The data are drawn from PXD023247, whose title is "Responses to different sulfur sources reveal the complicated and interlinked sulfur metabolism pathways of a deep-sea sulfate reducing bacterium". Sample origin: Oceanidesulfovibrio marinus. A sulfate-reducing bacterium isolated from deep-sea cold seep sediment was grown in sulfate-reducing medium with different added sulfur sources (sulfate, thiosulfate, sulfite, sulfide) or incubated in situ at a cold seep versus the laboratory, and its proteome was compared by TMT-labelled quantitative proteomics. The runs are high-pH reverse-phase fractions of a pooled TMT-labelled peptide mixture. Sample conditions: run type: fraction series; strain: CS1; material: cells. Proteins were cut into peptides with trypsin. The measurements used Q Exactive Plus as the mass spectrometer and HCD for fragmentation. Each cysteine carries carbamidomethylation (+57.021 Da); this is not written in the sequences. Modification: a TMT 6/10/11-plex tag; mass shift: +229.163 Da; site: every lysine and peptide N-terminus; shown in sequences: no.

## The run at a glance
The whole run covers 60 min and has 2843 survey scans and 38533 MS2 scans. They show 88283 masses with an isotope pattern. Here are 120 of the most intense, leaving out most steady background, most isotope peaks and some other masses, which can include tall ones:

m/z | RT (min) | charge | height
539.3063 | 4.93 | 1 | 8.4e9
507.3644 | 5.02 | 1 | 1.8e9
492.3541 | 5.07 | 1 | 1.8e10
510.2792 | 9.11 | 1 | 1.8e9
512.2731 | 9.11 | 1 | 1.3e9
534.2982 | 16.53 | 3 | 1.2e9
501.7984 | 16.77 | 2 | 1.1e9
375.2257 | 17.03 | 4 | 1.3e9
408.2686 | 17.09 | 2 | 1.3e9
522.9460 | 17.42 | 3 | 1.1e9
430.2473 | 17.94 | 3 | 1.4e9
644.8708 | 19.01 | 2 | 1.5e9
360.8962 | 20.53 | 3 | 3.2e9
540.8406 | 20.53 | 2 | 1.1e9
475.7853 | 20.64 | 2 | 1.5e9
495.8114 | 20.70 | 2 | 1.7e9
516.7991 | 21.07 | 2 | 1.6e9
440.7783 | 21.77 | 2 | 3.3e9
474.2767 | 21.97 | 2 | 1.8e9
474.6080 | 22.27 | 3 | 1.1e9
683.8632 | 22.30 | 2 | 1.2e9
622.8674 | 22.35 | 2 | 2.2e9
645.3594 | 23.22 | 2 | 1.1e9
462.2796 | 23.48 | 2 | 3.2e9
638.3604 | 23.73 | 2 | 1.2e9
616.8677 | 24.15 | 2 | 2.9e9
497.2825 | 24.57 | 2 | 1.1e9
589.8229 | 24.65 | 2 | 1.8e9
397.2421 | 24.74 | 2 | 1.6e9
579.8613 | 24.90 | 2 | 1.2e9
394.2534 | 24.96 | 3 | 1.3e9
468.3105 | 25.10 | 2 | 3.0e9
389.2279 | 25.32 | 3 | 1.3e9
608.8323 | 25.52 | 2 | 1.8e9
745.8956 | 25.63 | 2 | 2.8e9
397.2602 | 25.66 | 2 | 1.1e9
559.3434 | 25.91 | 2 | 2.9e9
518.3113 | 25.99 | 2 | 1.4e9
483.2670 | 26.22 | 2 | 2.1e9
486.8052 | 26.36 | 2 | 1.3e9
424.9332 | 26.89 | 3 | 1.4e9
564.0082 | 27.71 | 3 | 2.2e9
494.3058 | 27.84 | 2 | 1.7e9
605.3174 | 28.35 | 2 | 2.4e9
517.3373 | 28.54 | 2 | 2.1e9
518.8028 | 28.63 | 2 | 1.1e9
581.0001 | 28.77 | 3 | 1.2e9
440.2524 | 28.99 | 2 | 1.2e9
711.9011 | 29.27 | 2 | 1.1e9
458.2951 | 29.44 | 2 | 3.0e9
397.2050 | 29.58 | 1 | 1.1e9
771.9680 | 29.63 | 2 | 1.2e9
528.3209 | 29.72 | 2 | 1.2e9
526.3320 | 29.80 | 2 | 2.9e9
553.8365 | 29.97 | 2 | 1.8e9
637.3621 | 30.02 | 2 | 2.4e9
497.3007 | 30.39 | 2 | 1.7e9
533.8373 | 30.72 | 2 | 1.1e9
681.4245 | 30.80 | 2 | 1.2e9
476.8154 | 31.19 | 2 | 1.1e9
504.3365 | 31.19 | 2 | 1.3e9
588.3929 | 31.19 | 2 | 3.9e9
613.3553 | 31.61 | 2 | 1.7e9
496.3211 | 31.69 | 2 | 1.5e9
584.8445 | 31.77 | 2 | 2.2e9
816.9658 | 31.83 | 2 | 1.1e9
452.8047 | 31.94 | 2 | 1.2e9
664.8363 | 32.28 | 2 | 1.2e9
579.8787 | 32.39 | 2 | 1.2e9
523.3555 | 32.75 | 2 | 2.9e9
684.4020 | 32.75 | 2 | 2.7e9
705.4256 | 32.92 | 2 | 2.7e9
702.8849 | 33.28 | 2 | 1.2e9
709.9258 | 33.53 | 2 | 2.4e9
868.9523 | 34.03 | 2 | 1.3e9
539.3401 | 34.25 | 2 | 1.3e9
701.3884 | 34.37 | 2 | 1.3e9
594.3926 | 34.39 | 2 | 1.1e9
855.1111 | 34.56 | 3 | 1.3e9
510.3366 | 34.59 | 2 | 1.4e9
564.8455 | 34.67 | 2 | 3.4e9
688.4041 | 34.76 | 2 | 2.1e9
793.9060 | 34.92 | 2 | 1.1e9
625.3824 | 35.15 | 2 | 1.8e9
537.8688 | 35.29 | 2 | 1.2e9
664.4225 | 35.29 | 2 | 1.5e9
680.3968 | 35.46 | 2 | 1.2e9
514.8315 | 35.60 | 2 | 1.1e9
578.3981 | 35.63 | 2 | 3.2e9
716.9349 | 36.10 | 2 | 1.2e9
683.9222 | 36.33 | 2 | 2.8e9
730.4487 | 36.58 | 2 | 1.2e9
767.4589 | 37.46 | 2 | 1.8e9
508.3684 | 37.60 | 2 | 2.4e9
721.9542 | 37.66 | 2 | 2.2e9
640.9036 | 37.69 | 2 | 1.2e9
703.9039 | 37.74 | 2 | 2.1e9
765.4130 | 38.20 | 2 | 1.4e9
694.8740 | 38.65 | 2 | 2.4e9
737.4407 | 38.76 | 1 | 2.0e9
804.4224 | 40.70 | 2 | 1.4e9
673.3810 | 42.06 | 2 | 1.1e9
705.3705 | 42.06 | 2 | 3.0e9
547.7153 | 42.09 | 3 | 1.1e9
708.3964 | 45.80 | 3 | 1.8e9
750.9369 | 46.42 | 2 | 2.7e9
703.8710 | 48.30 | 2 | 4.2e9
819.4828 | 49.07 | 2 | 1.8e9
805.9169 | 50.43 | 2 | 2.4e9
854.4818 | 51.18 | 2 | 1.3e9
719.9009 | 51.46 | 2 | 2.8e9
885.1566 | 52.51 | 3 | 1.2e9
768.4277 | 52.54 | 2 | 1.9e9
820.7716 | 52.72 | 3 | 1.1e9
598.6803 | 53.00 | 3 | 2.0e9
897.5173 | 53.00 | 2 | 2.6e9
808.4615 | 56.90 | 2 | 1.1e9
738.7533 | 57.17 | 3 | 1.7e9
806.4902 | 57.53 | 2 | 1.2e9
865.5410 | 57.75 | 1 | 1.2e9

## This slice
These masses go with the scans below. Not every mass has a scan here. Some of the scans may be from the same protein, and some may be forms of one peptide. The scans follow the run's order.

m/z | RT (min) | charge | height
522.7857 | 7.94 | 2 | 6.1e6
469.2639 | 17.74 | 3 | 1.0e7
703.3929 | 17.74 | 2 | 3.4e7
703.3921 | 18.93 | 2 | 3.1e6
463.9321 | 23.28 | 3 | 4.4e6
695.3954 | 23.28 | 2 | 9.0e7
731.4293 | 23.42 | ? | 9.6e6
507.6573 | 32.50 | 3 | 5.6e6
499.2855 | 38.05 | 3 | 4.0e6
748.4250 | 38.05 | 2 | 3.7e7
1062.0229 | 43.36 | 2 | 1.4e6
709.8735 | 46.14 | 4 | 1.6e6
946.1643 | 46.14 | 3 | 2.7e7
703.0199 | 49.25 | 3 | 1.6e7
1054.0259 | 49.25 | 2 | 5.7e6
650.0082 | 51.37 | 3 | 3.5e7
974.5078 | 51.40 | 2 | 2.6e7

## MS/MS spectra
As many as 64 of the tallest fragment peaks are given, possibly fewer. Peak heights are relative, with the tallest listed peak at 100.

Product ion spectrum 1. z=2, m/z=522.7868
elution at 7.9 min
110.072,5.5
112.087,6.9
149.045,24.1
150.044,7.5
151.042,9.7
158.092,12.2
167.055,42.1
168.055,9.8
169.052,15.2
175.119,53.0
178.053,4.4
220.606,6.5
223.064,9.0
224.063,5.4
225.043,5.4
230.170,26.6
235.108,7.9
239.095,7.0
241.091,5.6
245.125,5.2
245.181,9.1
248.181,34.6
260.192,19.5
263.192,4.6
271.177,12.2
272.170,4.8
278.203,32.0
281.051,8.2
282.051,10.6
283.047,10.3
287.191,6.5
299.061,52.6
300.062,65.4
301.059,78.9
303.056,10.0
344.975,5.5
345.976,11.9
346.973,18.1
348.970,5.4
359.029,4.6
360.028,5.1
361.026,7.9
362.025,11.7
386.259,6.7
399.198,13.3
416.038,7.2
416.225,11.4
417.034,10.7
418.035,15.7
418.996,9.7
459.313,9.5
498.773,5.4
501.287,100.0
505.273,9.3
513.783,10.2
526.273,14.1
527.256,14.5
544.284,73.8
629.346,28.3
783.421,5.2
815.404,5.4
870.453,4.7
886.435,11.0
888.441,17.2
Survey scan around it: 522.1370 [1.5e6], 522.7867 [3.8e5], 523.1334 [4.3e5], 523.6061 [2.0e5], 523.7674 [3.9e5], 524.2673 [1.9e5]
Annotated peaks:
175.12,y1
416.23,y4
544.28,y5
287.19,b1
386.26,b2
501.29,b3
629.35,b4
783.42,b6
870.45,b7
158.09,y1-NH3
245.13,y2-NH3
399.20,y4-NH3
526.27,y5-H2O
527.26,y5-NH3
513.78,parent-H2O^2+
112.09,immonium R-NH3
230.17,tag ion
Peptide matches:
- GVDQPGSR, high, 99%
Protein: Phenylalanine--tRNA ligase beta subunit (pheT, A0ABX6NKZ4)

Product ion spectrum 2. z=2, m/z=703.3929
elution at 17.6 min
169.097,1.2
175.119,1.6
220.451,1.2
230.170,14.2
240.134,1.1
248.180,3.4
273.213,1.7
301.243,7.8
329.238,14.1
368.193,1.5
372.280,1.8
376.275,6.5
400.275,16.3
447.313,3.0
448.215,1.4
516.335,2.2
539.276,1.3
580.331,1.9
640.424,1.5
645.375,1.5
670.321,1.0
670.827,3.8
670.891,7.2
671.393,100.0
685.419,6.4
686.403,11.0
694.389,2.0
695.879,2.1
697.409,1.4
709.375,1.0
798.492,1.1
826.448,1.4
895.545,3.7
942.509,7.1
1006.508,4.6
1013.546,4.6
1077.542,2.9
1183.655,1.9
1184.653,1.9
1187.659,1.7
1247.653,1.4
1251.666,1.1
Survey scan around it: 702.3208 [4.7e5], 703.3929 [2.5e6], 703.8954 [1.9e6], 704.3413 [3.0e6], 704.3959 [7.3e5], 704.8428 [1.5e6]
Annotated peaks:
376.28,y1
580.33,y3
709.38,y4
1006.51,y7
1077.54,y8
539.28,y8^2+
329.24,b1
400.28,b2
697.41,b5
826.45,b6
516.34,y3-CH4SO
645.38,y4-CH4SO
942.51,y7-CH4SO
1013.55,y8-CH4SO
301.24,a1
372.28,a2
671.39,parent-CH4SO^2+
694.39,parent-H2O^2+
240.13,internal APA
230.17,tag ion
Peptide matches:
- VAPAEEGM(+15.99)K, high, 99%
Protein: Phenylalanine--tRNA ligase beta subunit (pheT, A0ABX6NKZ4)

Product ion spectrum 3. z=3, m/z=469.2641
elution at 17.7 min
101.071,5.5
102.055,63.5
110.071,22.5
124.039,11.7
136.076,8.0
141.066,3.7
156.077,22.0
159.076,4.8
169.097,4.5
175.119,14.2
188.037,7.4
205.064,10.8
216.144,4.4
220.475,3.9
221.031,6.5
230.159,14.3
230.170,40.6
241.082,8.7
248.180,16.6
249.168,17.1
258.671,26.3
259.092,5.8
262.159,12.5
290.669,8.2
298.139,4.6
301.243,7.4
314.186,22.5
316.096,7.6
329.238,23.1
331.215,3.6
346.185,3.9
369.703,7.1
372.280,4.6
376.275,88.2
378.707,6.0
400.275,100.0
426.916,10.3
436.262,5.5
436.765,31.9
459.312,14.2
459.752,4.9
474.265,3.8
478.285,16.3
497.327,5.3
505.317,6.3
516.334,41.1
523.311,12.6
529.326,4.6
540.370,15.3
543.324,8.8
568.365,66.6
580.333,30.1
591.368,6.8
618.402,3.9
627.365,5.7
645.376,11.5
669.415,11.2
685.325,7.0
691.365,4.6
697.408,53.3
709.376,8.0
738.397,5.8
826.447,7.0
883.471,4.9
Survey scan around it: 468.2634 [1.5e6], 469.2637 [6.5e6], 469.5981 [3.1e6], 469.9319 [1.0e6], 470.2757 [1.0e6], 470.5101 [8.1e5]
The same neutral mass as scan 2, in a different charge state and at about the same time. Shared peaks include that scan's b1, b2, b5, b6, y1, y3 and y4.
Annotated peaks:
376.28,y1
523.31,y2
262.16,y2^2+
580.33,y3
290.67,y3^2+
709.38,y4
329.24,b1
400.28,b2
497.33,b3
568.37,b4
697.41,b5
826.45,b6
883.47,b7
459.31,y2-CH4SO
230.16,y2-CH4SO^2+
516.33,y3-CH4SO
258.67,y3-CH4SO^2+
645.38,y4-CH4SO
691.37,y4-H2O
346.19,y4-H2O^2+
301.24,a1
372.28,a2
540.37,a4
669.42,a5
169.10,internal AP
205.06,internal GM(+15.99)
241.08,internal EE-H2O
259.09,internal EE
298.14,internal PAE
102.06,immonium E
230.17,tag ion
Peptide matches:
- VAPAEEGM(+15.99)K, high, 99%
Protein: Phenylalanine--tRNA ligase beta subunit (pheT, A0ABX6NKZ4)

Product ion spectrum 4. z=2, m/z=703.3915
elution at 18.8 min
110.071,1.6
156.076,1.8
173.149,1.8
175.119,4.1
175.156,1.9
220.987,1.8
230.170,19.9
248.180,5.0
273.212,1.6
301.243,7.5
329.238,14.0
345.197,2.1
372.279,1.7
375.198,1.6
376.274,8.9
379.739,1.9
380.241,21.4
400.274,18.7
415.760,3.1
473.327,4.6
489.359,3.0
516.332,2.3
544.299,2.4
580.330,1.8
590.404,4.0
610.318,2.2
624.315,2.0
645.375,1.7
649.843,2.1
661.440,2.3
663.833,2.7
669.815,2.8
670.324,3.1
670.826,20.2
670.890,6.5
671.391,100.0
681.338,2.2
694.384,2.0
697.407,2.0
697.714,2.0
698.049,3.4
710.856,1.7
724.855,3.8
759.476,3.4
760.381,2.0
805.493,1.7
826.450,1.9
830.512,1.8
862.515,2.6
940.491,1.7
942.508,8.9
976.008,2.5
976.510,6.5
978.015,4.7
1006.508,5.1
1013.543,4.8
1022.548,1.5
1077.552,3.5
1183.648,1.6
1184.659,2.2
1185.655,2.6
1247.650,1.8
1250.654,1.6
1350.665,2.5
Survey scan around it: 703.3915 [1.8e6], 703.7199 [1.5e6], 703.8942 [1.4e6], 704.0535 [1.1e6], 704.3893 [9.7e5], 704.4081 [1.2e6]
Same neutral mass as scan 3, at another charge. Shared peaks include scan 3's b1, b2, b5, b6, y1 and y3.
Annotated peaks:
376.27,y1
580.33,y3
1006.51,y7
1077.55,y8
329.24,b1
400.27,b2
697.41,b5
826.45,b6
516.33,y3-CH4SO
645.38,y4-CH4SO
942.51,y7-CH4SO
1013.54,y8-CH4SO
301.24,a1
372.28,a2
671.39,parent-CH4SO^2+
694.38,parent-H2O^2+
230.17,tag ion
Peptide matches:
- VAPAEEGM(+15.99)K, high, 99%
Protein: Phenylalanine--tRNA ligase beta subunit (pheT, A0ABX6NKZ4)

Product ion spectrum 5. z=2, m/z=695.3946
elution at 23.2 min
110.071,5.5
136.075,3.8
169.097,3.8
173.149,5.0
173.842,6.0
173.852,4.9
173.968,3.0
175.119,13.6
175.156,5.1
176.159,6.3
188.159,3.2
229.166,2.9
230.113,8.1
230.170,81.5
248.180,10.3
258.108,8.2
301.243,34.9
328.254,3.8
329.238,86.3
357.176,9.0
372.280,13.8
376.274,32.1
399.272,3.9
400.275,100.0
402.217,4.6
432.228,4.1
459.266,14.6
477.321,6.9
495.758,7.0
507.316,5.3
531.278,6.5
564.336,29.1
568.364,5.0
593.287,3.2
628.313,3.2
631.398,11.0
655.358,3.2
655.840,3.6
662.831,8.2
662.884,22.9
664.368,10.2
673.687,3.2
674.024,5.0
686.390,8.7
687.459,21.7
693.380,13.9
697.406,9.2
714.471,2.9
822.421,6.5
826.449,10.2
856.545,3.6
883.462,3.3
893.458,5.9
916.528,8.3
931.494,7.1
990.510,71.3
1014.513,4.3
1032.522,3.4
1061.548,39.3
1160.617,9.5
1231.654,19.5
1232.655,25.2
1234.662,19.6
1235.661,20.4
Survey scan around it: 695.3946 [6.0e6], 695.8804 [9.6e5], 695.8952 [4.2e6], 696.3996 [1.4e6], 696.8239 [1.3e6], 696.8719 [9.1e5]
Relative to scan 4, the neutral mass is about 15.99 Da lighter. Shared peaks include scan 4's b1, b2, b5, b6 and y1. Moved by the same mass: scan 4's y3 to 564.34, y7 to 990.51, y8 to 1061.55.
Annotated peaks:
376.27,y1
507.32,y2
564.34,y3
693.38,y4
822.42,y5
893.46,y6
990.51,y7
495.76,y7^2+
1061.55,y8
531.28,y8^2+
329.24,b1
400.28,b2
568.36,b4
697.41,b5
826.45,b6
883.46,b7
1014.51,b8
301.24,a1
372.28,a2
686.39,parent-H2O^2+
169.10,internal AP
230.17,tag ion
Peptide matches:
- VAPAEEGMK, high, 99%
Protein: Phenylalanine--tRNA ligase beta subunit (pheT, A0ABX6NKZ4)

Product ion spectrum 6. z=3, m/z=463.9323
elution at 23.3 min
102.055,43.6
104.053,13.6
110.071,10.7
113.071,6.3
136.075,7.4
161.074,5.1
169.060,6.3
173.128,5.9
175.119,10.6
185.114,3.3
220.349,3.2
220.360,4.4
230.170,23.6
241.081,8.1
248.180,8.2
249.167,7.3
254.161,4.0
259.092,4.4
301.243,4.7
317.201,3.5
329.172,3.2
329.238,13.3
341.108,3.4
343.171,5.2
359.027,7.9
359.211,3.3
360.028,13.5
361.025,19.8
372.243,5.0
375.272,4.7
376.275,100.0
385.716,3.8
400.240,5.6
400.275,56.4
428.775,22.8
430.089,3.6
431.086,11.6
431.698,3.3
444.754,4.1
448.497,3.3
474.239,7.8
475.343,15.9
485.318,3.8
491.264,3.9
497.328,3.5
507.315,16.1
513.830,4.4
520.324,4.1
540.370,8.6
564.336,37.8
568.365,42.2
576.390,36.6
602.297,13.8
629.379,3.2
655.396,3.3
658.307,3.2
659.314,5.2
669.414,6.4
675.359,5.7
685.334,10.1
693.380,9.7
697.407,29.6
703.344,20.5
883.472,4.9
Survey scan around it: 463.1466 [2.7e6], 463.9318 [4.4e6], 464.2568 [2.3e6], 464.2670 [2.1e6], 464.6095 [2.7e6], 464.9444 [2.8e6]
The same neutral mass as scan 5, in a different charge state and at about the same time. The peaks in common include scan 5's b2, b4, b5, b7, y1, y2, y3 and y4.
Annotated peaks:
376.28,y1
507.32,y2
254.16,y2^2+
564.34,y3
693.38,y4
329.24,b1
400.28,b2
497.33,b3
568.37,b4
697.41,b5
883.47,b7
301.24,a1
540.37,a4
669.41,a5
241.08,internal EE-H2O
259.09,internal EE
102.06,immonium E
104.05,immonium M
230.17,tag ion
Peptide matches:
- VAPAEEGMK, high, 99%
Protein: Phenylalanine--tRNA ligase beta subunit (pheT, A0ABX6NKZ4)

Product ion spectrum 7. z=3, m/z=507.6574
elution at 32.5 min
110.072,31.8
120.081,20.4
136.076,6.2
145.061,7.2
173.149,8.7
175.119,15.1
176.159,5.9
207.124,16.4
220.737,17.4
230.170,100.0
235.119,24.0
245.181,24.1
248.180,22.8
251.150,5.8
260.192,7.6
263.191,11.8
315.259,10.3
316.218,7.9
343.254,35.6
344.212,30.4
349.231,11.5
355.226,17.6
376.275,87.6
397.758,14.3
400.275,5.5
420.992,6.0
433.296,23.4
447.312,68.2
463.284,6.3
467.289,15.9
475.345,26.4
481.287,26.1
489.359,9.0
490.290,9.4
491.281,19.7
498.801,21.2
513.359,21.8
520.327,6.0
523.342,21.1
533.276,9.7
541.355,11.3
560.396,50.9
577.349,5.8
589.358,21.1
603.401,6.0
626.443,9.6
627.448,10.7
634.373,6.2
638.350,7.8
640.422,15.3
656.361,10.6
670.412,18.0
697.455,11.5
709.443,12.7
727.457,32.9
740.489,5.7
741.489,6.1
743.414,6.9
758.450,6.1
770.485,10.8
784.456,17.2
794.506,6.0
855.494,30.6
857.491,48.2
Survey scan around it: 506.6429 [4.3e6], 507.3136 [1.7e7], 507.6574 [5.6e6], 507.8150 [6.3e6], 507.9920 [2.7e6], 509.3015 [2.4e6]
Annotated peaks:
376.28,y1
447.31,y2
560.40,y3
697.46,y4
349.23,y4^2+
794.51,y5
397.76,y5^2+
343.25,b1
541.36,b3
640.42,b4
727.46,b5
481.29,b7^2+
523.34,b3-H2O
709.44,b5-H2O
315.26,a1
513.36,a3
110.07,immonium H
230.17,tag ion
Peptide matches:
- IPTVSPHLAK, high, 99%
Protein: Phenylalanine--tRNA ligase beta subunit (pheT, A0ABX6NKZ4)

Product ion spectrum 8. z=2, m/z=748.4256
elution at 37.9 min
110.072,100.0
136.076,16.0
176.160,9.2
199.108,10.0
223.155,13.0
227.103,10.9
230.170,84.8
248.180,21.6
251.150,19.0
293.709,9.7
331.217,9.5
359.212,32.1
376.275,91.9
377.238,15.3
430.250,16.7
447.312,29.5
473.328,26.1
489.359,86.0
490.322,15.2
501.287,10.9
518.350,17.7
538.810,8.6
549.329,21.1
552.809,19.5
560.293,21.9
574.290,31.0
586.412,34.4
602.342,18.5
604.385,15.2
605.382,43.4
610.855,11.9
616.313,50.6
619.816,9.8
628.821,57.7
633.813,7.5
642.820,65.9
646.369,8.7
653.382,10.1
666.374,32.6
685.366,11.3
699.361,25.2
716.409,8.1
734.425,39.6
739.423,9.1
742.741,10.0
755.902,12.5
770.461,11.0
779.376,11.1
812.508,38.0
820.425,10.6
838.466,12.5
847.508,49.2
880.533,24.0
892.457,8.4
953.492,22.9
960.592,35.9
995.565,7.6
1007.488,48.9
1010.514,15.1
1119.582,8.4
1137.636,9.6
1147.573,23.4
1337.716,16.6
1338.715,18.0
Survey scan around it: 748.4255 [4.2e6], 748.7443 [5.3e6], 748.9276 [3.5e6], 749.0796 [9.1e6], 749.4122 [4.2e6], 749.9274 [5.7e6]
Annotated peaks:
376.28,y1
489.36,y2
604.39,y3
880.53,y5
995.57,y6
1137.64,y8
359.21,b1
430.25,b2
501.29,b3
616.31,b4
779.38,b5
892.46,b6
1007.49,b7
331.22,a1
739.42,parent-H2O^2+
136.08,immonium Y
230.17,tag ion
Peptide matches:
- EAADYLDIK, high, 99%
Protein: Phenylalanine--tRNA ligase beta subunit (pheT, A0ABX6NKZ4)

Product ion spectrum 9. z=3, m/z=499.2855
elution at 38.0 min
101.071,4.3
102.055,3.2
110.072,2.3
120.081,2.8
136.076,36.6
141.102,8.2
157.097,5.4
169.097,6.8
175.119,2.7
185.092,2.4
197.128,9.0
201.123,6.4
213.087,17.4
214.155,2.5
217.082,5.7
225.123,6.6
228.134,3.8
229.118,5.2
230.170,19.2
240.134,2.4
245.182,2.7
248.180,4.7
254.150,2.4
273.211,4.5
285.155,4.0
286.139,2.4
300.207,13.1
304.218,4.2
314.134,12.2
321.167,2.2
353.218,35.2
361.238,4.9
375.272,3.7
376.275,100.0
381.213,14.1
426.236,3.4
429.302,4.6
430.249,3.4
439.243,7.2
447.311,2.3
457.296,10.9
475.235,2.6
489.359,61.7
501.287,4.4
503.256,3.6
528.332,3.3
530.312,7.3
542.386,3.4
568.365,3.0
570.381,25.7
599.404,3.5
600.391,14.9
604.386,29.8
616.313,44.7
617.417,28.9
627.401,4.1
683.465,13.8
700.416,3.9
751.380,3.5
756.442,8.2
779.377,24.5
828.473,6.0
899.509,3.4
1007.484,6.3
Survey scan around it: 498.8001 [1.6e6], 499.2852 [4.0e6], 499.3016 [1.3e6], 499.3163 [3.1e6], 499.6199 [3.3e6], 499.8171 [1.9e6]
The same neutral mass as scan 8, at another charge and at about the same time. The peaks in common include that scan's b2, b3, b4, b5, b7, y1, y2 and y3.
Annotated peaks:
376.28,y1
489.36,y2
245.18,y2^2+
604.39,y3
430.25,b2
501.29,b3
616.31,b4
779.38,b5
1007.48,b7
751.38,a5
201.12,internal LD-CO
229.12,internal LD
102.06,immonium E
136.08,immonium Y
230.17,tag ion
Peptide matches:
- EAADYLDIK, high, 99%
Protein: Phenylalanine--tRNA ligase beta subunit (pheT, A0ABX6NKZ4)

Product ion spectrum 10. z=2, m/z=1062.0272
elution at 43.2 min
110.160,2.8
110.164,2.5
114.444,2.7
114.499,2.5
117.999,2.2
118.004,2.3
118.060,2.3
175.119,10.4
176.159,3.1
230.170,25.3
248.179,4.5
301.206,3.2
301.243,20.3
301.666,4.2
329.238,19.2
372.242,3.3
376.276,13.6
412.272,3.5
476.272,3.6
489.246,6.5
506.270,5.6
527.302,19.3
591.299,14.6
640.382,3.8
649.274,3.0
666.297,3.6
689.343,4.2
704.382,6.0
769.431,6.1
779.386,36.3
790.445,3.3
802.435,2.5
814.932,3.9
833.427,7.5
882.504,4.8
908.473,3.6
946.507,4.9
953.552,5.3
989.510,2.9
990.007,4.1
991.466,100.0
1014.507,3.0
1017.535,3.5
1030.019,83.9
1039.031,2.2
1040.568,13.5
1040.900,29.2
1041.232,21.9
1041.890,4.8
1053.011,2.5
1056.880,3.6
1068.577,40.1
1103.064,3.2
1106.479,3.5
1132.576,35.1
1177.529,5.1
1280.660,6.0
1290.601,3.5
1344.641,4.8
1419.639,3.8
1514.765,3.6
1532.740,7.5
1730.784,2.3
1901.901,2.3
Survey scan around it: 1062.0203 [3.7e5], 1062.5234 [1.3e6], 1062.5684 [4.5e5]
Annotated peaks:
175.12,y1
506.27,y4
666.30,y5
779.39,y6
991.47,y8
1106.48,y9
1177.53,y10
1290.60,y11
1419.64,y12
1532.74,y13
329.24,b1
476.27,b2
591.30,b3
704.38,b4
833.43,b5
946.51,b6
1017.54,b7
1132.58,b8
1344.64,b10
489.25,y4-NH3
649.27,y5-NH3
412.27,b2-CH4SO
527.30,b3-CH4SO
640.38,b4-CH4SO
769.43,b5-CH4SO
882.50,b6-CH4SO
953.55,b7-CH4SO
1068.58,b8-CH4SO
1280.66,b10-CH4SO
301.24,a1
1030.02,parent-CH4SO^2+
1053.01,parent-H2O^2+
230.17,tag ion
Peptide matches:
- VM(+15.99)DIEIADPDLCPAYR, high, 99%
Protein: Phenylalanine--tRNA ligase beta subunit (pheT, A0ABX6NKZ4)

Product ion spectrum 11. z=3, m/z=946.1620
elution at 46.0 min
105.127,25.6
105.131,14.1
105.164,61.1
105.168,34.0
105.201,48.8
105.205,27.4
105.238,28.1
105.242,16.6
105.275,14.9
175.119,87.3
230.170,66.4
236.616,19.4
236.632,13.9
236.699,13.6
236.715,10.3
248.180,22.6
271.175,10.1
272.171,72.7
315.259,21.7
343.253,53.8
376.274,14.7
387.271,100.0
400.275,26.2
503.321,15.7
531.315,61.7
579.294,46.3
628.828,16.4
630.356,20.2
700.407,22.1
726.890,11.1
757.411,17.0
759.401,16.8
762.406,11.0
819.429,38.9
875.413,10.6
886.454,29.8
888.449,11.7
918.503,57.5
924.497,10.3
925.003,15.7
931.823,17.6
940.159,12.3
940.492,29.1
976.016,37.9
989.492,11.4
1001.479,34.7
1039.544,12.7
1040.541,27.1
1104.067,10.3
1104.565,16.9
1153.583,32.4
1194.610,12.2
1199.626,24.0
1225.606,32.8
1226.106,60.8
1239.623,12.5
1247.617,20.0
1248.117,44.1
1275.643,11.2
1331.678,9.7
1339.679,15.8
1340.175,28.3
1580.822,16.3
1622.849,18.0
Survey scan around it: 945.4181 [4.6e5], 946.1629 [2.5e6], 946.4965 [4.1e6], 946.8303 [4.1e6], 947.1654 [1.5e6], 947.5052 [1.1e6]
Annotated peaks:
175.12,y1
387.27,y3
630.36,y5
759.40,y6
888.45,y7
989.49,y8
1199.63,y10
1580.82,y14
918.50,y16^2+
976.02,y17^2+
1040.54,y18^2+
1153.58,y20^2+
1247.62,y22^2+
343.25,b1
400.28,b2
531.32,b3
757.41,b5
886.45,b6
1001.48,b7
579.29,b8^2+
628.83,b9^2+
726.89,b11^2+
762.41,b12^2+
819.43,b13^2+
924.50,b15^2+
1039.54,b17^2+
1104.07,b18^2+
1225.61,b20^2+
1331.68,b22^2+
271.18,y2-NH3
1239.62,b9-NH3
315.26,a1
503.32,a3
940.16,parent-H2O^3+
940.49,parent-NH3^3+
230.17,tag ion
925.00,b15^2+ M+1
1104.57,b18^2+ M+1
1226.11,b20^2+ M+1
1248.12,y22^2+ M+1
Peptide matches:
- LGMPEEDRVPVANPLTEEQDVLR, high, 99%
Protein: Phenylalanine--tRNA ligase beta subunit (pheT, A0ABX6NKZ4)

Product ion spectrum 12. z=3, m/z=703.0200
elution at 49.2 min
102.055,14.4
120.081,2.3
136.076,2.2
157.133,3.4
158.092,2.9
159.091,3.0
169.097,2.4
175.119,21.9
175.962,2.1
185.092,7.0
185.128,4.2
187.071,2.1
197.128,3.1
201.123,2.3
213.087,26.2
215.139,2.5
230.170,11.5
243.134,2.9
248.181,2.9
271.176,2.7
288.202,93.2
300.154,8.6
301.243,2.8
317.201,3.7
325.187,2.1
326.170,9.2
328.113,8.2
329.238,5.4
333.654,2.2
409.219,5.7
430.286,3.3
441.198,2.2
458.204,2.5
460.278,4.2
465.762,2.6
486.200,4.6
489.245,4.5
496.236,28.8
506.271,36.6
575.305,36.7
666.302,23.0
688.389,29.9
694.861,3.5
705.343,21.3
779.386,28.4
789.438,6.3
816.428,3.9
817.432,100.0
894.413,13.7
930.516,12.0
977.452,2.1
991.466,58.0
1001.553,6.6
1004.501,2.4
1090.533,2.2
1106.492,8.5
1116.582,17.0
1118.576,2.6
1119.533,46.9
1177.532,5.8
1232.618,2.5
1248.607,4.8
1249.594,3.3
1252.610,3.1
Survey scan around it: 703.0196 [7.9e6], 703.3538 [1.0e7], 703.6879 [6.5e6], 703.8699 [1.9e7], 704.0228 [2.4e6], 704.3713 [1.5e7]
Compared with scan 10, this peptide measures about 16.00 Da lighter. Recurring here: scan 10's b1, y1, y4, y5, y6, y8, y9 and y10. Shifted by that mass: that scan's b2 to 460.28, b3 to 575.31, b4 to 688.39, b5 to 817.43, b6 to 930.52.
Annotated peaks:
175.12,y1
409.22,y3
506.27,y4
666.30,y5
333.65,y5^2+
779.39,y6
894.41,y7
991.47,y8
496.24,y8^2+
1106.49,y9
1177.53,y10
329.24,b1
460.28,b2
575.31,b3
688.39,b4
817.43,b5
930.52,b6
1001.55,b7
1116.58,b8
158.09,y1-NH3
489.25,y4-NH3
301.24,a1
789.44,a5
157.13,internal IA-CO
169.10,internal PA
185.09,internal DP-CO
185.13,internal IA
187.07,internal AD
213.09,internal DP
215.14,internal IE-CO
243.13,internal IE
300.15,internal IAD
326.17,internal PDL
328.11,internal DPD
441.20,internal DPDL
486.20,internal PDLC
102.06,immonium E
136.08,immonium Y
230.17,tag ion
Peptide matches:
- VMDIEIADPDLCPAYR, high, 99%
Protein: Phenylalanine--tRNA ligase beta subunit (pheT, A0ABX6NKZ4)
Likely co-fragmented peptide: SICDLWDLR (2+), giving y2 288.20, b2 430.29, b4 705.34, y7 977.45, b6 1004.50, y8 1090.53, b7 1119.53, b8 1232.62

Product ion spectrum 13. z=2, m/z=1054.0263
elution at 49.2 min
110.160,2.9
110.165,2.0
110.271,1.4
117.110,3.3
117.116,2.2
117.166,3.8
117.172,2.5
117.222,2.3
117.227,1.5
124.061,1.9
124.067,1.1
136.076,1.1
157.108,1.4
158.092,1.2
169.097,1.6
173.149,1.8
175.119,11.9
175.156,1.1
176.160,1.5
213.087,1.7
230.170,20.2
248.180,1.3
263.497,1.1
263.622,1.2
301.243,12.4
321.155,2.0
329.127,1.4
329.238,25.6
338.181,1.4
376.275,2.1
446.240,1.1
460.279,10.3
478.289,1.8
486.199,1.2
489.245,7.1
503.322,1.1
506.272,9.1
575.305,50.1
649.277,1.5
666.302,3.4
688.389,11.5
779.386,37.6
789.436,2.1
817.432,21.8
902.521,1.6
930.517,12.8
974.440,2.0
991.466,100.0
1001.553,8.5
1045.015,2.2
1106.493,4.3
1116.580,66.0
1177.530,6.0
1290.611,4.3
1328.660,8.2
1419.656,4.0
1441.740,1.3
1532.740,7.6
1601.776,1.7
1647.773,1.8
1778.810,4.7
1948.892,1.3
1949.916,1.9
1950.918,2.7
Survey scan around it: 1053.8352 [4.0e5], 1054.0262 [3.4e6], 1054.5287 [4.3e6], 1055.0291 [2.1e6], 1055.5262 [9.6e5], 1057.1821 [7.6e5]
The same neutral mass as scan 12, at another charge and at about the same time. The peaks in common include that scan's b8, y1, y4, y5, y6, y8, y9 and y10.
Annotated peaks:
175.12,y1
338.18,y2
506.27,y4
666.30,y5
779.39,y6
991.47,y8
1106.49,y9
1177.53,y10
1290.61,y11
1419.66,y12
1532.74,y13
1647.77,y14
1778.81,y15
329.24,b1
460.28,b2
575.31,b3
688.39,b4
817.43,b5
930.52,b6
1001.55,b7
1116.58,b8
1328.66,b10
1441.74,b11
1601.78,b12
157.11,y1-H2O
158.09,y1-NH3
321.16,y2-NH3
489.25,y4-NH3
649.28,y5-NH3
974.44,y8-NH3
301.24,a1
789.44,a5
902.52,a6
1045.02,parent-H2O^2+
169.10,internal PA
213.09,internal DP
329.13,internal CPA
486.20,internal PDLC
136.08,immonium Y
230.17,tag ion
Peptide matches:
- VMDIEIADPDLCPAYR, high, 99%
Protein: Phenylalanine--tRNA ligase beta subunit (pheT, A0ABX6NKZ4)

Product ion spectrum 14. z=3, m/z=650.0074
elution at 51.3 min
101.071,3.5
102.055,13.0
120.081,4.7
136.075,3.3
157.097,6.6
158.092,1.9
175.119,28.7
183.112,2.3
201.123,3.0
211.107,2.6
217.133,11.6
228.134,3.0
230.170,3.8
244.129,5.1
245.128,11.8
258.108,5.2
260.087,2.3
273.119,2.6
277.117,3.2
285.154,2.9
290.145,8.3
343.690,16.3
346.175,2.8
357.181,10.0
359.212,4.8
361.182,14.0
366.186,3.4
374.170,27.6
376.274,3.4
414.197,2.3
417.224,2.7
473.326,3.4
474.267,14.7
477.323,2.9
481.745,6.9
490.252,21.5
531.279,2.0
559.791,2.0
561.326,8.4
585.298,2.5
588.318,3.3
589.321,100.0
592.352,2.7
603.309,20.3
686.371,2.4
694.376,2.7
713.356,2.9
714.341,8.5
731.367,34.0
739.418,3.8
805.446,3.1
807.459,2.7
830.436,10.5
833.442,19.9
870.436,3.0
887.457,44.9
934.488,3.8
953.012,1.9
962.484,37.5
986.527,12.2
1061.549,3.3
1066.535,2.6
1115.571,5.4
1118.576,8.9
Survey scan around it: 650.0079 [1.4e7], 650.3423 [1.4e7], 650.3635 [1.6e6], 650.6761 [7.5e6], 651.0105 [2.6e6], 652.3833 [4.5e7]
Annotated peaks:
175.12,y1
290.15,y2
361.18,y3
474.27,y4
603.31,y5
731.37,y6
366.19,y6^2+
830.44,y7
887.46,y8
986.53,y9
1115.57,y10
359.21,b1
490.25,b2
589.32,b3
686.37,b4
833.44,b5
962.48,b6
1061.55,b7
1118.58,b8
158.09,y1-NH3
273.12,y2-NH3
585.30,y5-H2O
713.36,y6-H2O
714.34,y6-NH3
357.18,y6-H2O^2+
870.44,y8-NH3
561.33,a3
805.45,a5
934.49,a6
157.10,internal VG
217.13,internal PF-CO
228.13,internal VQ
245.13,internal PF
258.11,internal QE
277.12,internal FE
285.15,internal GVQ
374.17,internal PFE
414.20,internal GVQE
101.07,immonium Q
102.06,immonium E
120.08,immonium F
230.17,tag ion
Peptide matches:
- EMVPFEVGVQELADR, high, 99%
Protein: Phenylalanine--tRNA ligase beta subunit (pheT, A0ABX6NKZ4)

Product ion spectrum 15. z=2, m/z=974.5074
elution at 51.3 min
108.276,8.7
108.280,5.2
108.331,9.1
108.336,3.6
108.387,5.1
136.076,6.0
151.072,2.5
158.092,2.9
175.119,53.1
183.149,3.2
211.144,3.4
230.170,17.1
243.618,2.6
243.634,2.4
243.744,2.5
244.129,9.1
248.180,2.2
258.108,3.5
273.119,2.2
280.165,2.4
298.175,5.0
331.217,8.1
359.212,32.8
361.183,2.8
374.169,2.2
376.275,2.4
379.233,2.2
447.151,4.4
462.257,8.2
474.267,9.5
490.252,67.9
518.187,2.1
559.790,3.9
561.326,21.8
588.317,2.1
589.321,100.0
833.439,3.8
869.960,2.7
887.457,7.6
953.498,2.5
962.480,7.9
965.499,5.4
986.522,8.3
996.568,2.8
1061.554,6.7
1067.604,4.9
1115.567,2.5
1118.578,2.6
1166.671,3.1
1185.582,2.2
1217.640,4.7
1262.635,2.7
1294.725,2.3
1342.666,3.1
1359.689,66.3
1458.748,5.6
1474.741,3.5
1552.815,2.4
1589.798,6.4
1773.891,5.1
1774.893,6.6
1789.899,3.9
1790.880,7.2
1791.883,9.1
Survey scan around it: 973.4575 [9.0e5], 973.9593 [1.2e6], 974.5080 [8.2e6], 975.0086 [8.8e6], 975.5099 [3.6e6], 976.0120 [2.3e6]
Same neutral mass as scan 14, in a different charge state and at about the same time. Recurring here: scan 14's b7, b8, y1, y3, y4, y8, y9 and y10.
Annotated peaks:
175.12,y1
361.18,y3
474.27,y4
887.46,y8
986.52,y9
1115.57,y10
1262.64,y11
1359.69,y12
1458.75,y13
1589.80,y14
359.21,b1
490.25,b2
589.32,b3
833.44,b5
962.48,b6
1061.55,b7
1118.58,b8
1217.64,b9
1474.74,b11
1773.89,b14
158.09,y1-NH3
273.12,y2-NH3
1342.67,y12-NH3
331.22,a1
462.26,a2
561.33,a3
965.50,parent-H2O^2+
258.11,internal QE
374.17,internal PFE
230.17,tag ion
1774.89,b14 M+1
Peptide matches:
- EMVPFEVGVQELADR, high, 99%
Protein: Phenylalanine--tRNA ligase beta subunit (pheT, A0ABX6NKZ4)

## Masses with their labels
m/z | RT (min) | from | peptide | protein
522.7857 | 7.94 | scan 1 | GVDQPGSR | pheT
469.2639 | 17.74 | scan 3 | VAPAEEGM(+15.99)K | pheT
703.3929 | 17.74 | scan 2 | VAPAEEGM(+15.99)K | pheT
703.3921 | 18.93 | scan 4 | VAPAEEGM(+15.99)K | pheT
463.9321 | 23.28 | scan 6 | VAPAEEGMK | pheT
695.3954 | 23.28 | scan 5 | VAPAEEGMK | pheT
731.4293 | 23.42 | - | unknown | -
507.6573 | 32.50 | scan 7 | IPTVSPHLAK | pheT
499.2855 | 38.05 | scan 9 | EAADYLDIK | pheT
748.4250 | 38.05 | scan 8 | EAADYLDIK | pheT
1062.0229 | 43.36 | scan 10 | VM(+15.99)DIEIADPDLCPAYR | pheT
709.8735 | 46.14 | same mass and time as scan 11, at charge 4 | LGMPEEDRVPVANPLTEEQDVLR | pheT
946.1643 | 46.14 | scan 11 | LGMPEEDRVPVANPLTEEQDVLR | pheT
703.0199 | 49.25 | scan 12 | VMDIEIADPDLCPAYR | pheT
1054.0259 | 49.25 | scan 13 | VMDIEIADPDLCPAYR | pheT
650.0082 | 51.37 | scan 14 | EMVPFEVGVQELADR | pheT
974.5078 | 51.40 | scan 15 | EMVPFEVGVQELADR | pheT

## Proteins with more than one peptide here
- Scans 1, 2, 3, 4, 5, 6, 7, 8, 9, 10, 11, 12, 13, 14 and 15: 7 peptides of Phenylalanine--tRNA ligase beta subunit (pheT, A0ABX6NKZ4). These scans cover residues 10-24, 208-223, 284-292, 369-376, 481-490, 534-556 and 621-629 of its 810 residues.